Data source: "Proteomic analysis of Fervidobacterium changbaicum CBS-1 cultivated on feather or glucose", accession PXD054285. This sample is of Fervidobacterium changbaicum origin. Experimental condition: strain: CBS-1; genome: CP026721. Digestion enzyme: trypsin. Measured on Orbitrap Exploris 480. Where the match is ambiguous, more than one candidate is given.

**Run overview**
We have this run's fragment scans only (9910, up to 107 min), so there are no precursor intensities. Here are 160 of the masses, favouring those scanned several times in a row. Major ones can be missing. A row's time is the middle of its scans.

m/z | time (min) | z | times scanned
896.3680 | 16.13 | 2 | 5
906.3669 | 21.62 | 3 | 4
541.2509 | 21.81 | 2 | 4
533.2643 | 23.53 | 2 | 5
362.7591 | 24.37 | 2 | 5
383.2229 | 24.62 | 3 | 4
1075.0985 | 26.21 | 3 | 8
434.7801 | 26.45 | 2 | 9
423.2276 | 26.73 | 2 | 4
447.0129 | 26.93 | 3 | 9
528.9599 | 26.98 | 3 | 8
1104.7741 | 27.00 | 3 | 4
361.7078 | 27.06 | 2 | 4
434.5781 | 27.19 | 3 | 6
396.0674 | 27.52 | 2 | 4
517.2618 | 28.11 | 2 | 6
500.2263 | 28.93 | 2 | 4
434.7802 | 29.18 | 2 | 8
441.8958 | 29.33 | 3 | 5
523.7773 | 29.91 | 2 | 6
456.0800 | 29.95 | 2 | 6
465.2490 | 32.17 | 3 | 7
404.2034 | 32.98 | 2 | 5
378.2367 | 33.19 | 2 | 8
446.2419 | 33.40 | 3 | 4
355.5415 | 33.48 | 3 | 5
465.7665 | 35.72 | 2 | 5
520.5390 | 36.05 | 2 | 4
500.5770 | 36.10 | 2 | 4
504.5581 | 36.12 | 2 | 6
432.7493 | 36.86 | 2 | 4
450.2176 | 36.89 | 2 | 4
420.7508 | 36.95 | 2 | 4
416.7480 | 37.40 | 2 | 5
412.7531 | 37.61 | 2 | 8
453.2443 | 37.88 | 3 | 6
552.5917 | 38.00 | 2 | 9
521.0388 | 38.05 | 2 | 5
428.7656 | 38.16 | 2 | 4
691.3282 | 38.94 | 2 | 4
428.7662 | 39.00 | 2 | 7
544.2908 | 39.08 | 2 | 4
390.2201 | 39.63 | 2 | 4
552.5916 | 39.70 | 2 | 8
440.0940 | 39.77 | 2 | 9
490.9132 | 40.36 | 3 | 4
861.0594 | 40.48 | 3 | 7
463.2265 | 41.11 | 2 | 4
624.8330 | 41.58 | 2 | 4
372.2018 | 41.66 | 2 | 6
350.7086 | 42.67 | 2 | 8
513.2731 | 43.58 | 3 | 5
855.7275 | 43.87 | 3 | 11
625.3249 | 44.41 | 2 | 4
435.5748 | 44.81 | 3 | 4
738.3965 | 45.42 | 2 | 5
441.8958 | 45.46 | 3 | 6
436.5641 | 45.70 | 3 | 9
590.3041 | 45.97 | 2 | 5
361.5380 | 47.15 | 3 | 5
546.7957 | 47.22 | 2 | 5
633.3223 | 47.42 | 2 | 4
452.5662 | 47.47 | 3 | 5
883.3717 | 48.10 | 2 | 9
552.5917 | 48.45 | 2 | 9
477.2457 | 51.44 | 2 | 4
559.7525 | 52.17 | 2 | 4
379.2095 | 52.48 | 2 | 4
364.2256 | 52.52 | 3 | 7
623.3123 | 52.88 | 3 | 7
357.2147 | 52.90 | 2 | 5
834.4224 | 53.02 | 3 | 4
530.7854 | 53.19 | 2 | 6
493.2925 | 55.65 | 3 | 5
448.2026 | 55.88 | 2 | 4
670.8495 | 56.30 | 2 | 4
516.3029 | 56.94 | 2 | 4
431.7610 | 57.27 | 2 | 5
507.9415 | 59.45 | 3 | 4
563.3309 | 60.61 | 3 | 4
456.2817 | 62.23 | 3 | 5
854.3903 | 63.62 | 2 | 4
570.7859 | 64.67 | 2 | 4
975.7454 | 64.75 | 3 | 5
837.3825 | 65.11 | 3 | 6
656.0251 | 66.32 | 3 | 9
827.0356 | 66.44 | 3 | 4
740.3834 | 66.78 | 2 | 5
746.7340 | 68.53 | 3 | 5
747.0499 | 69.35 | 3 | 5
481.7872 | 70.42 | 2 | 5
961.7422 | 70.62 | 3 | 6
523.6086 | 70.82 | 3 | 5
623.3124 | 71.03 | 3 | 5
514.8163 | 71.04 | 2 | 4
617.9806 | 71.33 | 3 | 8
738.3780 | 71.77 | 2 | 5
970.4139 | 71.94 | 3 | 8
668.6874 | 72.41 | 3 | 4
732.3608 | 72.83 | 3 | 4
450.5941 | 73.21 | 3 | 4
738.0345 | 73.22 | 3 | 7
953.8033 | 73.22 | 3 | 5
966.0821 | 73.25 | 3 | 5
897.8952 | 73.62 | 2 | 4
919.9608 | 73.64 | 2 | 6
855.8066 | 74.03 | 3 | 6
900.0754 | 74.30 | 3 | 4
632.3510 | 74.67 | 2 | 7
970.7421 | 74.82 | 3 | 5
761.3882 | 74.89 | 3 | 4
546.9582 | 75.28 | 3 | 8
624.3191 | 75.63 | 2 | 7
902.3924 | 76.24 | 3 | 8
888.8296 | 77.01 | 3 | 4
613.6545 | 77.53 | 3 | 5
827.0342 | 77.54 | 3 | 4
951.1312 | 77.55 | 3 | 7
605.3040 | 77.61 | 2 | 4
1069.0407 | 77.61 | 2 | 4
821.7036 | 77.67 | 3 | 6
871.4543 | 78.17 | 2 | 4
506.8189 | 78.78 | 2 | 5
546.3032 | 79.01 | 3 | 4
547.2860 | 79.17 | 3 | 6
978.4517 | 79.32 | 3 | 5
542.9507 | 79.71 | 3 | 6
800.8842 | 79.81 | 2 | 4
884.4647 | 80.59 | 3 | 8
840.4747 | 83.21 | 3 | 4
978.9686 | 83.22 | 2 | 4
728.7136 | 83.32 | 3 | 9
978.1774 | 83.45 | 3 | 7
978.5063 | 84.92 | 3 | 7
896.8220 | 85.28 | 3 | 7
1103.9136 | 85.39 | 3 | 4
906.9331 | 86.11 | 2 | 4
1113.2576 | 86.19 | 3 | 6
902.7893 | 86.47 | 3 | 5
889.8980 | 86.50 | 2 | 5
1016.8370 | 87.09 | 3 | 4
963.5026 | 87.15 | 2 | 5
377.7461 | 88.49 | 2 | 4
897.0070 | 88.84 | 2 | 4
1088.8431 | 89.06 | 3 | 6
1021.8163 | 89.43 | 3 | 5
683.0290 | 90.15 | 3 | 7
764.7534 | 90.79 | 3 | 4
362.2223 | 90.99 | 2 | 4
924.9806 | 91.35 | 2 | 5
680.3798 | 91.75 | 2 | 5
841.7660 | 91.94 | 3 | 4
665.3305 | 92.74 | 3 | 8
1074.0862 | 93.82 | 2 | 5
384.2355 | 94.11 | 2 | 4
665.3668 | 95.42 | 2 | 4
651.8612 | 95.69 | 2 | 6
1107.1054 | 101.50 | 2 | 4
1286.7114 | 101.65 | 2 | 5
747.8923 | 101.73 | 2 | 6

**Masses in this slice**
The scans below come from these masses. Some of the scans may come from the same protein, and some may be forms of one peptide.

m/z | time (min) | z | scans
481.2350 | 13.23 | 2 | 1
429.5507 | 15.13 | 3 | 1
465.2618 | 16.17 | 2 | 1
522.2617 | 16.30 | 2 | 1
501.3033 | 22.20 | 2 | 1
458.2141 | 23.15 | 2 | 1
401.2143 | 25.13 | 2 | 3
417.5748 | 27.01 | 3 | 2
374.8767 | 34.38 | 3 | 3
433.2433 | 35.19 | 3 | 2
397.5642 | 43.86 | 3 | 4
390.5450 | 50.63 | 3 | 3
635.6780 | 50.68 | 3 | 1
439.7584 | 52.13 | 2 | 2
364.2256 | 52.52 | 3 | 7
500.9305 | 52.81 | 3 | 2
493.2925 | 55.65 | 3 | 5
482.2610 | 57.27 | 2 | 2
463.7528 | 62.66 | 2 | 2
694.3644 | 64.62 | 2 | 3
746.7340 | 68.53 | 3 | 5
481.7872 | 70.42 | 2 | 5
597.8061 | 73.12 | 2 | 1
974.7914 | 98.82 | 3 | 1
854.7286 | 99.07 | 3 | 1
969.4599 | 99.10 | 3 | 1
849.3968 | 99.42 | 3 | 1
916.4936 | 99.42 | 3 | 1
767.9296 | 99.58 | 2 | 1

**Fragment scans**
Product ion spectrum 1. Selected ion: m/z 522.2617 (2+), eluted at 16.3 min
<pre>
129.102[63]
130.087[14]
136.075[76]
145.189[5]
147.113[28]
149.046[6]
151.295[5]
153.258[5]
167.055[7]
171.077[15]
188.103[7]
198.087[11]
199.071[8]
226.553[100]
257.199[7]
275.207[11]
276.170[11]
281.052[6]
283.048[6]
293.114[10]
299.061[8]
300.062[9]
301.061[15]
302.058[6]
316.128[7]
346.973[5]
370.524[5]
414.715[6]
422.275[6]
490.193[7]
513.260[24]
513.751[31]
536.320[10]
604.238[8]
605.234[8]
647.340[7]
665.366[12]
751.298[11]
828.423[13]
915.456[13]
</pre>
Top hit: QSYENFKK
Certainty: high, 99%
Next best: none in contention
Source protein: Uncharacterized protein (CBS1_04960, A0ABX5QRW9)
Fragment assignments:
136.075,imm(Y)
129.102,y1-H2O
513.751,precursor-NH3 2+
147.113,y1
513.260,precursor-H2O 2+
130.087,y1-NH3
915.456,y7
828.423,y6
665.366,y5
276.170,internal-FK
751.298,b6-H2O
198.087,b2-H2O
275.207,y2
536.320,y4
293.114,internal-YE
604.238,b5-H2O
199.071,b2-NH3
490.193,b4-H2O
188.103,a2
422.275,y3
414.715,y6 2+

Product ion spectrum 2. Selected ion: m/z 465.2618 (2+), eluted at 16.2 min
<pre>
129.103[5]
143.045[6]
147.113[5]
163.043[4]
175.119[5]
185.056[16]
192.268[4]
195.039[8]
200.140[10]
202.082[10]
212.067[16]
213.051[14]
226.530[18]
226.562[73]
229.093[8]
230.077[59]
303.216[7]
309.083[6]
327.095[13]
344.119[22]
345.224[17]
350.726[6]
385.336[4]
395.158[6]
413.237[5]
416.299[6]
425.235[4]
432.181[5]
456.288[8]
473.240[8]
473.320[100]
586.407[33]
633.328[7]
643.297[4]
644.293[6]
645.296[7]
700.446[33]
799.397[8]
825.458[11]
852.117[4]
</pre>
Top hit: DNNIGIRK
Certainty: high, 99%
Next best: none in contention
Source protein: Uncharacterized protein (CBS1_04960, A0ABX5QRW9)
Fragment assignments:
473.320,y4
230.077,b2
700.446,y6
586.407,y5
344.119,b3
212.067,b2-H2O
213.051,b2-NH3
327.095,b3-NH3
202.082,a2
229.093,internal-NN
456.288,y4-NH3
303.216,y2
416.299,y3
350.726,y6 2+
129.103,y1-H2O
147.113,y1

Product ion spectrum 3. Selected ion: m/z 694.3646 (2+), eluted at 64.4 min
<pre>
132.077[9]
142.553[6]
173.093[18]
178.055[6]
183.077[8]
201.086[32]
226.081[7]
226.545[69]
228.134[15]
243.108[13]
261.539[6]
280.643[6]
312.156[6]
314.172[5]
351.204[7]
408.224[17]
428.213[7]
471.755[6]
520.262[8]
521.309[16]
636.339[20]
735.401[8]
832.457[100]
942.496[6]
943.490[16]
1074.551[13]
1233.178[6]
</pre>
Top hit: EALNQPVDLGGFK
Certainty: high, 99%
Next best: none in contention
Source protein: Uncharacterized protein (CBS1_04960, A0ABX5QRW9)
Fragment assignments:
832.457,y8
201.086,b2
636.339,y6
173.093,a2
408.224,y4
943.490,y9-NH3
521.309,y5
228.134,internal-LN
1074.551,y10
243.108,internal-NQ
735.401,y7
183.077,b2-H2O
428.213,b4
351.204,y3
471.755,y9-H2O 2+
312.156,internal-PVD
942.496,y9-H2O
314.172,b3

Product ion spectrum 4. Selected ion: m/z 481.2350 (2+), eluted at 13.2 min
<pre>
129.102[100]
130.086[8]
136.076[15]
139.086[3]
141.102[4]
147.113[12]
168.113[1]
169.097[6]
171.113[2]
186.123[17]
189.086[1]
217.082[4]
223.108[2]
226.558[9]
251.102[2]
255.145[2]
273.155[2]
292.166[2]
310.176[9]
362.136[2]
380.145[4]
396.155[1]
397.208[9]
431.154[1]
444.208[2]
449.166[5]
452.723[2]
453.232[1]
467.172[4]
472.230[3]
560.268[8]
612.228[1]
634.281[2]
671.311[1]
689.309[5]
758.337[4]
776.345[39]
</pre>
Top hit: GKSEYSYK
Certainty: high, 99%
Next best: none in contention
Source protein: Uncharacterized protein (CBS1_04960, A0ABX5QRW9)
Fragment assignments:
129.102,y1-H2O
776.345,y6
186.123,b2
136.076,imm(Y)
147.113,y1
310.176,y2
397.208,y3
560.268,y4
130.086,y1-NH3
169.097,b2-NH3
689.309,y5
380.145,internal-SEY
217.082,internal-SE
758.337,y6-H2O
472.230,precursor-H2O 2+
255.145,b3-H2O
251.102,internal-YS
444.208,y7-NH3 2+
362.136,internal-SEY-H2O
452.723,y7 2+
273.155,b3
634.281,b6-H2O
292.166,y2-H2O
223.108,internal-YS-CO
168.113,b2-H2O
189.086,internal-SE-CO

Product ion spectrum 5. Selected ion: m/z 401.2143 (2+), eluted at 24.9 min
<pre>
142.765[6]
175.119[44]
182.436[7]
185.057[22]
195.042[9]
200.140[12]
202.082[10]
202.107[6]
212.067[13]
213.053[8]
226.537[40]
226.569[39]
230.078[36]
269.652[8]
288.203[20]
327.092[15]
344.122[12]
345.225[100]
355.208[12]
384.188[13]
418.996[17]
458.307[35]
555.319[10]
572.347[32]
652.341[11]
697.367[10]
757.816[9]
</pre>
Compared with scan 2, this peptide measures about 128.10 Da lighter. Recurring here: that scan's b2 and b3. Moved by the same mass: scan 2's y2 to 175.119 (y1 here), y3 to 288.203 (y2 here), y4 to 345.225 (y3 here), y5 to 458.307 (y4 here), y6 to 572.347 (y5 here).
Top hit: DNNIGIR
Certainty: high, 98%
Next best: none in contention
Source protein: Uncharacterized protein (CBS1_04960, A0ABX5QRW9)
Fragment assignments:
345.225,y3
175.119,y1
230.078,b2
458.307,y4
572.347,y5
288.203,y2
327.092,b3-NH3
212.067,b2-H2O
344.122,b3
555.319,y5-NH3
202.082,a2
213.053,b2-NH3

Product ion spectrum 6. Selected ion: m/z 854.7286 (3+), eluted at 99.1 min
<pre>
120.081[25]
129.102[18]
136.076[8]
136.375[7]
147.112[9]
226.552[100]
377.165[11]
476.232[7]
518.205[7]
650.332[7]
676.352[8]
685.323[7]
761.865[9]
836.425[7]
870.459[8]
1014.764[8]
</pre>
Top hit: WSVM[+15.9949]SFLEIGDFENNTSIVDDK
Certainty: low, 60%
Next best: none in contention
Source protein: Uncharacterized protein (CBS1_04960, A0ABX5QRW9), if the peptide is right
Fragment assignments:
120.081,imm(F)
129.102,y1-H2O
377.165,y3
147.112,y1
676.352,y6
476.232,y4

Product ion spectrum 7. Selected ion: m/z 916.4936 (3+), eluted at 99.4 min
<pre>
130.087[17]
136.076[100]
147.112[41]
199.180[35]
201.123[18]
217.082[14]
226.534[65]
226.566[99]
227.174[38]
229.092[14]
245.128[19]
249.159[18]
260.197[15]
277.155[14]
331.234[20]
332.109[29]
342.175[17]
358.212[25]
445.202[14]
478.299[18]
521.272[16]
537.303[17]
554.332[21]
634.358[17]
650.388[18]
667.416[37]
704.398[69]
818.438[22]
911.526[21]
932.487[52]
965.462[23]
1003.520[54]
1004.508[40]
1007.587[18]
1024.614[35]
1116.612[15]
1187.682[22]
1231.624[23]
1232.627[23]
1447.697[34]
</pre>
Top hit: LIVNNLPFIYISEDLANNPEFALK
Certainty: high, 99%
Next best: none in contention
Source protein: Uncharacterized protein (CBS1_04960, A0ABX5QRW9)
Fragment assignments:
136.076,imm(Y)
704.398,y6
1003.520,y9
932.487,y8
147.112,y1
227.174,b2
667.416,b6
1024.614,b9
199.180,a2
1447.697,y13
332.109,internal-SED
358.212,internal-LPF
1232.627,y11 iso1
1231.624,y11
818.438,y7
1187.682,b10
911.526,b8
554.332,b5
331.234,y3
245.128,internal-PF
478.299,y4
249.159,internal-IY-CO
1007.587,b9-NH3
650.388,b6-NH3
201.123,internal-IS
130.087,y1-NH3
537.303,b5-NH3
342.175,internal-NNL
634.358,internal-PFIYI
521.272,internal-PFIY
1116.612,y10
260.197,y2
277.155,internal-IY
217.082,internal-SE
229.092,internal-NN

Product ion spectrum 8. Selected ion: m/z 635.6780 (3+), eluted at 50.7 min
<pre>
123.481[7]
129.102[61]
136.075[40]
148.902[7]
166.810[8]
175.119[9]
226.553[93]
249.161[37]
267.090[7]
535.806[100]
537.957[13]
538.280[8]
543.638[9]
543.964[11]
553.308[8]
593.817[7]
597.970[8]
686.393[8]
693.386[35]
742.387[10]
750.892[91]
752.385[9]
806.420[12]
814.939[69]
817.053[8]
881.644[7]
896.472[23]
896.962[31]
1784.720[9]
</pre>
Top hit: LYKDSIDLRDNNIGIR
Certainty: fairly high, 90%
Next best: none in contention
Source protein: Uncharacterized protein (CBS1_04960, A0ABX5QRW9)
Fragment assignments:
535.806,y9 2+
750.892,y13 2+
814.939,y14 2+
136.075,imm(Y)
249.161,a2
896.472,y15 2+
806.420,y14-NH3 2+
175.119,y1
686.393,y6

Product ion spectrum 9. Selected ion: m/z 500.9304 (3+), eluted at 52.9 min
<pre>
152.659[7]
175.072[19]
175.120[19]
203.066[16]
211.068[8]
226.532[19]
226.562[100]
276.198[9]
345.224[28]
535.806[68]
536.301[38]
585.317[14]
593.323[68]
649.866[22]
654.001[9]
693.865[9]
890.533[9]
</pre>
Top hit: DSIDLRDNNIGIR
Certainty: fairly high, 90%
Next best: none in contention
Source protein: Uncharacterized protein (CBS1_04960, A0ABX5QRW9)
Fragment assignments:
535.806,y9 2+
593.323,y10 2+
345.224,y3
649.866,y11 2+
175.072,a2
175.120,y1
203.066,b2

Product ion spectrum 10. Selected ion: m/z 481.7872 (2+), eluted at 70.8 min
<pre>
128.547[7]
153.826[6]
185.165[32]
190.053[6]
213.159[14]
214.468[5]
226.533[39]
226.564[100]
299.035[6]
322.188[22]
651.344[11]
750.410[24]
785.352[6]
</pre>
Top hit: VIVTLDFR
Certainty: fairly high, 90%
Next best: none in contention
Source protein: Uncharacterized protein (CBS1_04960, A0ABX5QRW9)
Fragment assignments:
185.165,a2
750.410,y6
322.188,y2
213.159,b2
651.344,y5

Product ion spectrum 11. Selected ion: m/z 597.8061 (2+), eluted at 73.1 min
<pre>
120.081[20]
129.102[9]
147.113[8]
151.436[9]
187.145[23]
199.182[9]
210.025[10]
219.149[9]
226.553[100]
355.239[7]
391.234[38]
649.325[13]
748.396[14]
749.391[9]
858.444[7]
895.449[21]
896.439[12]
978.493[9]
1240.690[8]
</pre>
Top hit: ADIFVEEPFK
Certainty: high, 99%
Next best: none in contention
Source protein: Uncharacterized protein (CBS1_04960, A0ABX5QRW9)
Fragment assignments:
391.234,y3
895.449,y7
120.081,imm(F)
748.396,y6
649.325,y5
129.102,y1-H2O
147.113,y1

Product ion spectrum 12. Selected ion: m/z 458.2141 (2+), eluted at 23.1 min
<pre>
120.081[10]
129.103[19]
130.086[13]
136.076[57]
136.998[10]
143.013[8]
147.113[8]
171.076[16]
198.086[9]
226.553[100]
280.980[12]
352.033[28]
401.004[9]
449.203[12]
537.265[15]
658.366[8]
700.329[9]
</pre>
Against scan 1, this peptide measures about 128.10 Da lighter. Shared peaks include scan 1's y1. Moved by the same mass: that scan's y5 to 537.265 (y4 here), y6 to 700.329 (y5 here).
Top hit: QSYENFK
Certainty: fairly high, 95%
Next best: none in contention
Source protein: Uncharacterized protein (CBS1_04960, A0ABX5QRW9)
Fragment assignments:
136.076,imm(Y)
129.103,y1-H2O
537.265,y4
130.086,y1-NH3
449.203,precursor-H2O 2+
120.081,imm(F)
700.329,y5
198.086,b2-H2O
147.113,y1

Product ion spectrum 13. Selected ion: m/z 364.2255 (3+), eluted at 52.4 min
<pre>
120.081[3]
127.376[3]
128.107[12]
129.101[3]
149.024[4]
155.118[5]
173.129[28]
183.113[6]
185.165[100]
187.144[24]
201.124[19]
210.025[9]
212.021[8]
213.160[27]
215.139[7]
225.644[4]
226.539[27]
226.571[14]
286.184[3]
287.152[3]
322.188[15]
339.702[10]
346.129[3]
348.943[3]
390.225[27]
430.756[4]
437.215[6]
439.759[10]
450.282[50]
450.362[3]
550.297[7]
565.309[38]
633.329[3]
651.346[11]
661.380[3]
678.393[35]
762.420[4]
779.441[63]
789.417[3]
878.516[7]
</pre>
Compared with scan 10, this peptide measures about 128.09 Da heavier. The peaks in common include that scan's b2. Moved by the same mass: that scan's y2 to 450.282 (y3 here), y5 to 779.441 (y6 here), y6 to 878.516 (y7 here).
Top hit: VIVTLDFRK
Certainty: high, 99%
Next best: none in contention
Source protein: Uncharacterized protein (CBS1_04960, A0ABX5QRW9)
Fragment assignments:
185.165,a2
779.441,y6
450.282,y3
565.309,y4
678.393,y5
173.129,internal-VT-CO
213.160,b2
390.225,y6 2+
187.144,internal-TL-CO
201.124,internal-VT
339.702,y5 2+
439.759,y7 2+
878.516,y7
215.139,internal-TL
183.113,internal-VT-H2O
225.644,y3 2+
430.756,y7-H2O 2+
762.420,y6-NH3
120.081,imm(F)
286.184,y2-NH3
129.101,y1-H2O

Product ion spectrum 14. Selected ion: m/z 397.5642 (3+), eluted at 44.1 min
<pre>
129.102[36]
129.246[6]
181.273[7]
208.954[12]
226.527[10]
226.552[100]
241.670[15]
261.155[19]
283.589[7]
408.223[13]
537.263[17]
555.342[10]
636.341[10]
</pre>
Top hit: VKDVLVEFNK
Certainty: fairly high, 90%
Next best: none in contention
Source protein: Uncharacterized protein (CBS1_04960, A0ABX5QRW9)
Fragment assignments:
129.102,y1-H2O
261.155,y2
537.263,y4
408.223,y3
636.341,y5
555.342,b5

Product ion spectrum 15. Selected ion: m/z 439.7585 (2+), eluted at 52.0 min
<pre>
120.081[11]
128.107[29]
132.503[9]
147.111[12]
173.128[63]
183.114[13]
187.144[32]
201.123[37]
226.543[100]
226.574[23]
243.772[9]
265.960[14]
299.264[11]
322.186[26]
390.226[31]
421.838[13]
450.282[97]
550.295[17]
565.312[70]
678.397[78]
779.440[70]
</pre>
Compared with scan 13, the neutral mass is about 212.15 Da lighter. The peaks in common include that scan's y3, y4, y5, y6 and y6 2+.
Top hit: VTLDFRK
Certainty: high, 99%
Next best: none in contention
Source protein: Uncharacterized protein (CBS1_04960, A0ABX5QRW9)
Fragment assignments:
450.282,y3
678.397,y5
565.312,y4
779.440,y6
173.128,a2
201.123,b2
390.226,y6 2+
183.114,b2-H2O
147.111,y1
120.081,imm(F)

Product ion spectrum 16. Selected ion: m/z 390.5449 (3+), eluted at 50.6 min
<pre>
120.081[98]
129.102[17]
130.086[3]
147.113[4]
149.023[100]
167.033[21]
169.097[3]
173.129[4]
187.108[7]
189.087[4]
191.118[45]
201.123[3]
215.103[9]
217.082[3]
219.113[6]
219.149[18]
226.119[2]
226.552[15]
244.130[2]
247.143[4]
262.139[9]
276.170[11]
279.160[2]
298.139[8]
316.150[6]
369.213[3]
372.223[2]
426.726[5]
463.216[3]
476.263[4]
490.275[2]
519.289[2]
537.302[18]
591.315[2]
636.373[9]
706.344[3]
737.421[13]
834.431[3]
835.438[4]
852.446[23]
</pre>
Top hit: AFVDTVFKDK
Certainty: high, 99%
Next best: none in contention
Source protein: Uncharacterized protein (CBS1_04960, A0ABX5QRW9)
Fragment assignments:
120.081,imm(F)
191.118,a2
852.446,y7
219.149,internal-FV-CO
537.302,y4
129.102,y1-H2O
737.421,y6
276.170,internal-FK
636.373,y5
262.139,y2
215.103,internal-VD
298.139,internal-VDT-H2O
187.108,y3-NH3 2+
316.150,internal-VDT
219.113,b2
426.726,y7 2+
173.129,internal-TV-CO
476.263,y8 2+
247.143,internal-FV
147.113,y1
189.087,internal-DT-CO
834.431,y7-H2O
369.213,y6 2+
130.086,y1-NH3
201.123,internal-TV
217.082,internal-DT
463.216,internal-FVDT
519.289,y4-H2O
372.223,y3-H2O
244.130,y2-H2O

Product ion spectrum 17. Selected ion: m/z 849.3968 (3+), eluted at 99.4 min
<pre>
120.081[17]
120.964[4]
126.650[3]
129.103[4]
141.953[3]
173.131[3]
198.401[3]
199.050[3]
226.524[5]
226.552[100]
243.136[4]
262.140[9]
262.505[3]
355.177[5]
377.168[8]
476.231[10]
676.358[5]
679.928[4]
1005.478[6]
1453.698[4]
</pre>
Top hit: WSVMSFLEIGDFENNTSIVDDK
Certainty: low, 60%
Next best: none in contention
Source protein: Uncharacterized protein (CBS1_04960, A0ABX5QRW9), if the peptide is right
Fragment assignments:
120.081,imm(F)
476.231,y4
262.140,y2
377.168,y3
1005.478,y9
355.177,b3-H2O
676.358,y6
129.103,y1-H2O

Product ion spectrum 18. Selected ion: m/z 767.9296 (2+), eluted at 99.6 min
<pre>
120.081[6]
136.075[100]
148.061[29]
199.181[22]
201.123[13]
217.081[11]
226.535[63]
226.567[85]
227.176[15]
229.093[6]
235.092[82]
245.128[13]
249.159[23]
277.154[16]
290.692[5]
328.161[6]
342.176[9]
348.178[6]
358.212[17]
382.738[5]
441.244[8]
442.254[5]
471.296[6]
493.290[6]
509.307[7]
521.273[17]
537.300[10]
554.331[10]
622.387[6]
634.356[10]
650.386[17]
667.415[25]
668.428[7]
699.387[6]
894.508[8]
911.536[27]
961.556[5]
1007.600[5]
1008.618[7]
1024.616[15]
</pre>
Compared with scan 7, this peptide measures about 1212.61 Da lighter. Recurring here: scan 7's b2, b5, b6, b8 and b9.
Top hit: LIVNNLPFIYISE
Certainty: high, 99%
Next best: none in contention
Source protein: Uncharacterized protein (CBS1_04960, A0ABX5QRW9)
Fragment assignments:
136.075,imm(Y)
235.092,y2
148.061,y1
911.536,b8
667.415,b6
249.159,internal-IY-CO
199.181,a2
521.273,internal-PFIY
650.386,b6-NH3
358.212,internal-LPF
277.154,internal-IY
1024.616,b9
227.176,b2
245.128,internal-PF
201.123,internal-IS
217.081,y2-H2O
554.331,b5
537.300,b5-NH3
634.356,internal-PFIYI
342.176,internal-NNL
441.244,internal-IVNN
894.508,b8-NH3
120.081,imm(F)
348.178,y3
471.296,internal-LPFI
328.161,internal-VNN
229.093,internal-NN
1007.600,b9-NH3

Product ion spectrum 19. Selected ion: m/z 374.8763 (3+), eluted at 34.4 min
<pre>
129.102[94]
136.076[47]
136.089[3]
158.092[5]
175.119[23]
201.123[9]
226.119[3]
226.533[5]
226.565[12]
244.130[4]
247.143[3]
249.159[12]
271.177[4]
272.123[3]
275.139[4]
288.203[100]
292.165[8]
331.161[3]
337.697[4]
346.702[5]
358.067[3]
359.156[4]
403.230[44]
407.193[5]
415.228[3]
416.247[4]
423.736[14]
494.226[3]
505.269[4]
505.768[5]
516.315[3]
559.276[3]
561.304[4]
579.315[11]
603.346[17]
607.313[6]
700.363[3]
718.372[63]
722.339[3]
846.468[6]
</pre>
Relative to scan 8, this peptide measures about 782.41 Da lighter. Recurring here: that scan's y1. Shifted by that mass, divided by the ion's charge: scan 8's y14 2+ to 423.736 (y7 2+ here), y15 2+ to 505.269 (y8 2+ here).
Top hit: LYKDSIDLR
Certainty: high, 99%
Next best: none in contention
Source protein: Uncharacterized protein (CBS1_04960, A0ABX5QRW9)
Fragment assignments:
288.203,y2
718.372,y6
136.076,imm(Y)
403.230,y3
175.119,y1
603.346,y5
423.736,y7 2+
249.159,a2
579.315,a5
201.123,internal-SI
292.165,internal-YK
846.468,y7
607.313,b5
407.193,internal-YKD
158.092,y1-NH3
505.768,y8 2+ iso1
505.269,y8 2+
271.177,y2-NH3
244.130,internal-KD
700.363,y6-H2O
331.161,internal-KDS
516.315,y4
415.228,y7-NH3 2+
494.226,internal-YKDS

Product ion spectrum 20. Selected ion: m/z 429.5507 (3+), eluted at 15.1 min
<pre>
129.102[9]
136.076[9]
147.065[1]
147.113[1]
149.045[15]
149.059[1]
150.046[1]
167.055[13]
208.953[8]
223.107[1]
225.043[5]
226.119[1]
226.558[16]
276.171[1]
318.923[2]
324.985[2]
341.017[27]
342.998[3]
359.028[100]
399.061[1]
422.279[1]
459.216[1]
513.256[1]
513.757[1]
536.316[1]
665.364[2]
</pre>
Against scan 1, the neutral mass is about 243.12 Da heavier. Shared peaks include scan 1's y1, y3, y4 and y5.
Top hit: DKQSYENFKK
Certainty: fairly high, 90%
Next best: none in contention
Source protein: Uncharacterized protein (CBS1_04960, A0ABX5QRW9)
Fragment assignments:
129.102,y1-H2O
136.076,imm(Y)
665.364,y5
459.216,b4
147.113,y1
513.757,y8-NH3 2+
513.256,y8-H2O 2+
536.316,y4
422.279,y3
226.119,b2-H2O

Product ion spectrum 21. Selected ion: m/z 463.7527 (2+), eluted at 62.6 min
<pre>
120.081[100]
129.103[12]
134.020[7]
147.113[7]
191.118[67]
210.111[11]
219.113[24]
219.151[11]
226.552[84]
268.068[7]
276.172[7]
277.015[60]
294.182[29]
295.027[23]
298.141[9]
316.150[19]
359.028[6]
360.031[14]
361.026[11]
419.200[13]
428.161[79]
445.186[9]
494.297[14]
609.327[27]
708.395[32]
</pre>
Compared with scan 16, this peptide measures about 243.12 Da lighter. The peaks in common include scan 16's b2 and y1. Moved by the same mass: scan 16's y4 to 294.182 (y2 here), y6 to 494.297 (y4 here), y7 to 609.327 (y5 here).
Top hit: AFVDTVFK
Certainty: high, 99%
Next best: none in contention
Source protein: Uncharacterized protein (CBS1_04960, A0ABX5QRW9)
Fragment assignments:
120.081,imm(F)
191.118,a2
708.395,y6
294.182,y2
609.327,y5
219.113,b2
316.150,internal-VDT
494.297,y4
129.103,y1-H2O
298.141,internal-VDT-H2O
276.172,y2-H2O
147.113,y1

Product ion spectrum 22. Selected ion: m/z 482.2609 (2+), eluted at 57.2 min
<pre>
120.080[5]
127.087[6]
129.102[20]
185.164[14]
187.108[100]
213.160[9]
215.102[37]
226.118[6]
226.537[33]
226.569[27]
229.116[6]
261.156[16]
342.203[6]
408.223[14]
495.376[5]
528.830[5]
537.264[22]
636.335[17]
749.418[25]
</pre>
Relative to scan 14, this peptide measures about 227.16 Da lighter. Recurring here: scan 14's y2, y3, y4 and y5.
Top hit: DVLVEFNK
Certainty: high, 99%
Next best: none in contention
Source protein: Uncharacterized protein (CBS1_04960, A0ABX5QRW9)
Fragment assignments:
187.108,a2
215.102,b2
749.418,y6
537.264,y4
129.102,y1-H2O
636.335,y5
261.156,y2
408.223,y3
185.164,internal-VL-CO
213.160,internal-VL
229.116,internal-VE
342.203,internal-LVE
120.080,imm(F)

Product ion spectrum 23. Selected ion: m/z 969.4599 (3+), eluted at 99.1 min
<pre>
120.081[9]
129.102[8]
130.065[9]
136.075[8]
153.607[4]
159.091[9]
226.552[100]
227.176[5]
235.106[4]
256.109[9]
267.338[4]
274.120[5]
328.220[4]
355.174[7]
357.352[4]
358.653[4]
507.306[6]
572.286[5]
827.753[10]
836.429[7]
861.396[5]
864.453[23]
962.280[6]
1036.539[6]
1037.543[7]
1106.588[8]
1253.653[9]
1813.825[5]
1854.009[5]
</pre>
Top hit: WSVMSFLEIGDFENNTSIVDDKGFR
Certainty: low, 60%
Next best: none in contention
Source protein: Uncharacterized protein (CBS1_04960, A0ABX5QRW9), if the peptide is right
Fragment assignments:
120.081,imm(F)
159.091,imm(W)
256.109,b2-H2O
1037.543,y9 iso1
355.174,b3-H2O
836.429,y7
507.306,y4
1036.539,y9
1813.825,y16
274.120,b2

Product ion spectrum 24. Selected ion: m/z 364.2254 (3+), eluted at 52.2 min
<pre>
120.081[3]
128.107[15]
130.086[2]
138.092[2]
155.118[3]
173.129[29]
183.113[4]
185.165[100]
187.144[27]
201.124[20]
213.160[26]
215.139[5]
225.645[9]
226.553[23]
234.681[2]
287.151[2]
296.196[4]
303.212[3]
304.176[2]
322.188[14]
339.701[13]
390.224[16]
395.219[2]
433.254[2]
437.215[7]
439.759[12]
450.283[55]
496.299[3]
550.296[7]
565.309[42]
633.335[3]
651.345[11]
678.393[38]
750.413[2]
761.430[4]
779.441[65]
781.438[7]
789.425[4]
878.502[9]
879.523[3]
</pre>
Same precursor as scan 13 and at about the same time. The peaks in common include that scan's y3 2+, y4, y5, y5 2+, y6, y6 2+, y7 and y7 2+.
Top hit: VIVTLDFRK
Certainty: high, 99%
Next best: none in contention
Source protein: Uncharacterized protein (CBS1_04960, A0ABX5QRW9)
Fragment assignments:
185.165,a2
779.441,y6
450.283,y3
565.309,y4
678.393,y5
173.129,internal-VT-CO
187.144,internal-TL-CO
213.160,b2
201.124,internal-VT
390.224,y6 2+
339.701,y5 2+
439.759,y7 2+
225.645,y3 2+
878.502,y7
215.139,internal-TL
183.113,internal-VT-H2O
761.430,y6-H2O
120.081,imm(F)
303.212,y2
496.299,y8 2+
433.254,y3-NH3
130.086,y1-NH3
304.176,internal-FR

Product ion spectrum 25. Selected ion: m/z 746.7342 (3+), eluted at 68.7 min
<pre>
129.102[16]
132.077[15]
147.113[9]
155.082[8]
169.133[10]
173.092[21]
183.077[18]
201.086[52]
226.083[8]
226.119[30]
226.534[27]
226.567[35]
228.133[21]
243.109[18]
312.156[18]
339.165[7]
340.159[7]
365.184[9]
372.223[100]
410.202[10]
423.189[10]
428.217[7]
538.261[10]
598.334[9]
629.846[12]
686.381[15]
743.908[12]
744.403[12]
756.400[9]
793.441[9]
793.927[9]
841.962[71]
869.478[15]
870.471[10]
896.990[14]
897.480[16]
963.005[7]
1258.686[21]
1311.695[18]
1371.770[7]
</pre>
Compared with scan 3, the neutral mass is about 850.47 Da heavier. Recurring here: scan 3's b2 and b4. Shifted by that mass: scan 3's y4 to 1258.686 (y12 here), y5 to 1371.770 (y13 here).
Top hit: EALNQPVDLGGFKLNGNVPQK
Certainty: high, 99%
Next best: none in contention
Source protein: Uncharacterized protein (CBS1_04960, A0ABX5QRW9)
Fragment assignments:
372.223,y3
841.962,y16 2+
201.086,b2
226.119,internal-QP
173.092,a2
228.133,internal-LN
1258.686,y12
243.109,internal-NQ
312.156,internal-PVD
183.077,b2-H2O
129.102,y1-H2O
897.480,y17-NH3 2+
686.381,y13 2+
869.478,y8
896.990,y17-H2O 2+
629.846,y12 2+
744.403,y14 2+ iso1
743.908,y14 2+
538.261,b5-H2O
410.202,b4-H2O
793.441,y15 2+
756.400,y7
147.113,y1
428.217,b4
963.005,y18 2+
340.159,internal-NQP
1371.770,y13

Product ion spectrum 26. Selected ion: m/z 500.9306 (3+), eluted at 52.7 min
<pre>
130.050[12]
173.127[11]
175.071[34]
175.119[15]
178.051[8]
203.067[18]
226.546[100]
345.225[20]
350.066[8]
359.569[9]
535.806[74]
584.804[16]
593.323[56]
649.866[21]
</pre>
The same precursor as scan 9 and at about the same time. The peaks in common include scan 9's b2, y1, y3, y9 2+, y10 2+ and y11 2+.
Top hit: DSIDLRDNNIGIR
Certainty: fairly high, 90%
Next best: none in contention
Source protein: Uncharacterized protein (CBS1_04960, A0ABX5QRW9)
Fragment assignments:
535.806,y9 2+
593.323,y10 2+
175.071,a2
649.866,y11 2+
345.225,y3
203.067,b2
584.804,y10-NH3 2+
175.119,y1

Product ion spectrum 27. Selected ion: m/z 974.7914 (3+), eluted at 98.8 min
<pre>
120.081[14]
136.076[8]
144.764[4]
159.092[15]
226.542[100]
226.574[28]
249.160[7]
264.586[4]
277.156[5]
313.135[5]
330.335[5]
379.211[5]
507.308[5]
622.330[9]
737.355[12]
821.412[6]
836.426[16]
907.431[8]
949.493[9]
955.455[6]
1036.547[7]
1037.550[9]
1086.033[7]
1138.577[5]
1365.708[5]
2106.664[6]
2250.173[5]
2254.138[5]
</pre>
Top hit: WSVM[+15.9949]SFLEIGDFENNTSIVDDKGFR
Certainty: fairly high, 90%
Next best: none in contention
Source protein: Uncharacterized protein (CBS1_04960, A0ABX5QRW9)
Fragment assignments:
836.426,y7
159.092,imm(W)
120.081,imm(F)
737.355,y6
1037.550,y9 iso1
949.493,y8
622.330,y5
907.431,y16 2+
1036.547,y9
955.455,y17-NH3 2+
821.412,y14 2+
1365.708,y12
379.211,y3
507.308,y4

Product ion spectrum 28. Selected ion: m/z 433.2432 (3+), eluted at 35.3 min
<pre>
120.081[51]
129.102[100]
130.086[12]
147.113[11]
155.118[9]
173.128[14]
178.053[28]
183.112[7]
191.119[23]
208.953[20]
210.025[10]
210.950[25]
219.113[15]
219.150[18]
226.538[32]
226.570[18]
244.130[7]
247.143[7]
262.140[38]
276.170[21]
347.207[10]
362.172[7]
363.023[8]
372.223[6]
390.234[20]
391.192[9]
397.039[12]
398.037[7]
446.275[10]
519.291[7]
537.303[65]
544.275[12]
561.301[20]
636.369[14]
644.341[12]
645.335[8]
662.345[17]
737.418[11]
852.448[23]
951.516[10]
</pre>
Relative to scan 16, this peptide measures about 128.09 Da heavier. Recurring here: that scan's y1, y2, y4, y5, y6 and y7. Moved by the same mass: scan 16's b2 to 347.207 (b3 here).
Top hit: KAFVDTVFKDK
Certainty: high, 99%
Next best: none in contention
Source protein: Uncharacterized protein (CBS1_04960, A0ABX5QRW9)
Fragment assignments:
129.102,y1-H2O
537.303,y4
120.081,imm(F)
262.140,y2
852.448,y7
191.119,internal-AF-CO
276.170,internal-FK
561.301,b5
390.234,y3
219.150,internal-FV-CO
662.345,b6
219.113,internal-AF
636.369,y5
544.275,b5-NH3
130.086,y1-NH3
644.341,b6-H2O
147.113,y1
737.418,y6
951.516,y8
446.275,b4
347.207,b3
183.112,b2-NH3
247.143,internal-FV
244.130,y2-H2O
519.291,y4-H2O
362.172,internal-FVD
372.223,y3-H2O

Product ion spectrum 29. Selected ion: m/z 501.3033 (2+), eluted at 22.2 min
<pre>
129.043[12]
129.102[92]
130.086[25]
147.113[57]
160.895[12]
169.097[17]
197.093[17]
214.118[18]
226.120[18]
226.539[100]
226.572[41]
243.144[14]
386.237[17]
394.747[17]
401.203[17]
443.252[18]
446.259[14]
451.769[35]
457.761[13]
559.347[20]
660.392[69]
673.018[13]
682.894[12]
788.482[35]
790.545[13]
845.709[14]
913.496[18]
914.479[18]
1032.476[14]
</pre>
Top hit: VNKTLDALK
Certainty: high, 99%
Next best: none in contention
Source protein: Uncharacterized protein (CBS1_04960, A0ABX5QRW9)
Fragment assignments:
129.102,y1-H2O
660.392,y6
147.113,y1
451.769,y8 2+
788.482,y7
130.086,y1-NH3
559.347,y5
214.118,b2
197.093,b2-NH3
401.203,internal-TLDA
386.237,y7-NH3 2+
394.747,y7 2+
446.259,y4
243.144,internal-NK

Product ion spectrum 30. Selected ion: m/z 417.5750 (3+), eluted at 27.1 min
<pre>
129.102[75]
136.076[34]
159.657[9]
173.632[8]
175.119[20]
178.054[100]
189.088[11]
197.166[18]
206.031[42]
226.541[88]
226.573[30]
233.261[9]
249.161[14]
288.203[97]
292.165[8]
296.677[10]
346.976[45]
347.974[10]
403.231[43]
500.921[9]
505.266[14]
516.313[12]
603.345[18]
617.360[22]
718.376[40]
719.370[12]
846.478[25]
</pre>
Compared with scan 19, the neutral mass is about 128.10 Da heavier. Shared peaks include that scan's y1, y2, y3, y4, y5, y6, y7 and y8 2+.
Top hit: KLYKDSIDLR
Certainty: high, 99%
Next best: none in contention
Source protein: Uncharacterized protein (CBS1_04960, A0ABX5QRW9)
Fragment assignments:
288.203,y2
403.231,y3
718.376,y6
136.076,imm(Y)
846.478,y7
175.119,y1
603.345,y5
505.266,y8 2+
516.313,y4

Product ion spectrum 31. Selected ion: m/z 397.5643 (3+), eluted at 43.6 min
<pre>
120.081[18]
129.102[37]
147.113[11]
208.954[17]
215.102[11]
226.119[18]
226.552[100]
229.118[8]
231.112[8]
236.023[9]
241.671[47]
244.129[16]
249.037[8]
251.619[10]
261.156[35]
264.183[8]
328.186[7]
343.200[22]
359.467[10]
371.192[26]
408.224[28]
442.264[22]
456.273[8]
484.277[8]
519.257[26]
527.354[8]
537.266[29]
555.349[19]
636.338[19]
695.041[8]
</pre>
The same precursor as scan 14. Shared peaks include that scan's b5, y2, y3, y4 and y5.
Top hit: VKDVLVEFNK
Certainty: high, 99%
Next best: none in contention
Source protein: Uncharacterized protein (CBS1_04960, A0ABX5QRW9)
Fragment assignments:
129.102,y1-H2O
261.156,y2
537.266,y4
408.224,y3
519.257,y4-H2O
343.200,b3
442.264,b4
555.349,b5
636.338,y5
120.081,imm(F)
244.129,y2-NH3
147.113,y1
215.102,internal-DV
527.354,a5
229.118,internal-VE
328.186,internal-DVL

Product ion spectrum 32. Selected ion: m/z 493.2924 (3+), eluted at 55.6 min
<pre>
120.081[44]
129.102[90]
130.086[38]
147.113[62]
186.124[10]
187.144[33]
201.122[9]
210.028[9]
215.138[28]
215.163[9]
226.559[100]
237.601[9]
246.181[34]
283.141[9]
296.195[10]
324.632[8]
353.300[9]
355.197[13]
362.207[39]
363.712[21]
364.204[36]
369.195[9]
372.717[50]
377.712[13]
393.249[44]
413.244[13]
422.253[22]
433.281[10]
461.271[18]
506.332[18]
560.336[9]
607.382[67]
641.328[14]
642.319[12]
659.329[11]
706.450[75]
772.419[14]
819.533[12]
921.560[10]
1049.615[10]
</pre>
Top hit: KDGKETIVTLFVK
Certainty: high, 99%
Next best: none in contention
Source protein: Uncharacterized protein (CBS1_04960, A0ABX5QRW9)
Fragment assignments:
129.102,y1-H2O
706.450,y6
607.382,y5
147.113,y1
393.249,y3
120.081,imm(F)
362.207,internal-TLF
130.086,y1-NH3
246.181,y2
187.144,internal-TI-CO
215.138,internal-TI
506.332,y4
772.419,b7
641.328,b6-H2O
377.712,b7-H2O 2+
819.533,y7
659.329,b6
186.124,internal-GK
1049.615,y9
201.122,internal-VT
283.141,b3-H2O

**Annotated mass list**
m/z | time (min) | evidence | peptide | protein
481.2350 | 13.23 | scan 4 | GKSEYSYK | Uncharacterized protein (A0ABX5QRW9)
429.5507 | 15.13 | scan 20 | DKQSYENFKK | Uncharacterized protein (A0ABX5QRW9)
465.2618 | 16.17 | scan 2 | DNNIGIRK | Uncharacterized protein (A0ABX5QRW9)
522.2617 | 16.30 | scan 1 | QSYENFKK | Uncharacterized protein (A0ABX5QRW9)
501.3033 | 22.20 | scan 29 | VNKTLDALK | Uncharacterized protein (A0ABX5QRW9)
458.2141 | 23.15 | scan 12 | QSYENFK | Uncharacterized protein (A0ABX5QRW9)
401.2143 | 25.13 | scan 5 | DNNIGIR | Uncharacterized protein (A0ABX5QRW9)
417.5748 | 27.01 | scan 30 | KLYKDSIDLR | Uncharacterized protein (A0ABX5QRW9)
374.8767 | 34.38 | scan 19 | LYKDSIDLR | Uncharacterized protein (A0ABX5QRW9)
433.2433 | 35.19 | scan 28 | KAFVDTVFKDK | Uncharacterized protein (A0ABX5QRW9)
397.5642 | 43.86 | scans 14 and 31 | VKDVLVEFNK | Uncharacterized protein (A0ABX5QRW9)
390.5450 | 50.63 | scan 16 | AFVDTVFKDK | Uncharacterized protein (A0ABX5QRW9)
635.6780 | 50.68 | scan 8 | LYKDSIDLRDNNIGIR | Uncharacterized protein (A0ABX5QRW9)
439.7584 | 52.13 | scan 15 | VTLDFRK | Uncharacterized protein (A0ABX5QRW9)
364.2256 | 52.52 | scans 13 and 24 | VIVTLDFRK | Uncharacterized protein (A0ABX5QRW9)
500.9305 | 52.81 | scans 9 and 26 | DSIDLRDNNIGIR | Uncharacterized protein (A0ABX5QRW9)
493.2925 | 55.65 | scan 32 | KDGKETIVTLFVK | Uncharacterized protein (A0ABX5QRW9)
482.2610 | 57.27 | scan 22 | DVLVEFNK | Uncharacterized protein (A0ABX5QRW9)
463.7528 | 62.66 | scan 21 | AFVDTVFK | Uncharacterized protein (A0ABX5QRW9)
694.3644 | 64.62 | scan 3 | EALNQPVDLGGFK | Uncharacterized protein (A0ABX5QRW9)
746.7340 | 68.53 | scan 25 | EALNQPVDLGGFKLNGNVPQK | Uncharacterized protein (A0ABX5QRW9)
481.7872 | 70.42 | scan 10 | VIVTLDFR | Uncharacterized protein (A0ABX5QRW9)
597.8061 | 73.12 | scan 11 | ADIFVEEPFK | Uncharacterized protein (A0ABX5QRW9)
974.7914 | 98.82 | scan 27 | WSVM[+15.9949]SFLEIGDFENNTSIVDDKGFR | Uncharacterized protein (A0ABX5QRW9)
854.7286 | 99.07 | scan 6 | WSVM[+15.9949]SFLEIGDFENNTSIVDDK (uncertain) | Uncharacterized protein (A0ABX5QRW9), if the peptide is right
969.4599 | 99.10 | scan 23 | WSVMSFLEIGDFENNTSIVDDKGFR (uncertain) | Uncharacterized protein (A0ABX5QRW9), if the peptide is right
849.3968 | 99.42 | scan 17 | WSVMSFLEIGDFENNTSIVDDK (uncertain) | Uncharacterized protein (A0ABX5QRW9), if the peptide is right
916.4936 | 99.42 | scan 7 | LIVNNLPFIYISEDLANNPEFALK | Uncharacterized protein (A0ABX5QRW9)
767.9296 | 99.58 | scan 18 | LIVNNLPFIYISE | Uncharacterized protein (A0ABX5QRW9)

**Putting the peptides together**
- Scans 1, 2, 3, 4, 5, 7, 8, 9, 10, 11, 12, 13, 14, 15, 16, 18, 19, 20, 21, 22, 24, 25, 26, 27, 28, 29, 30, 31 and 32: 26 peptides of Uncharacterized protein (CBS1_04960, A0ABX5QRW9). These scans cover residues 255-264, 268-314, 326-356, 379-430 and 445-468 of its 521 residues. Scans 6, 17 and 23 may belong here too.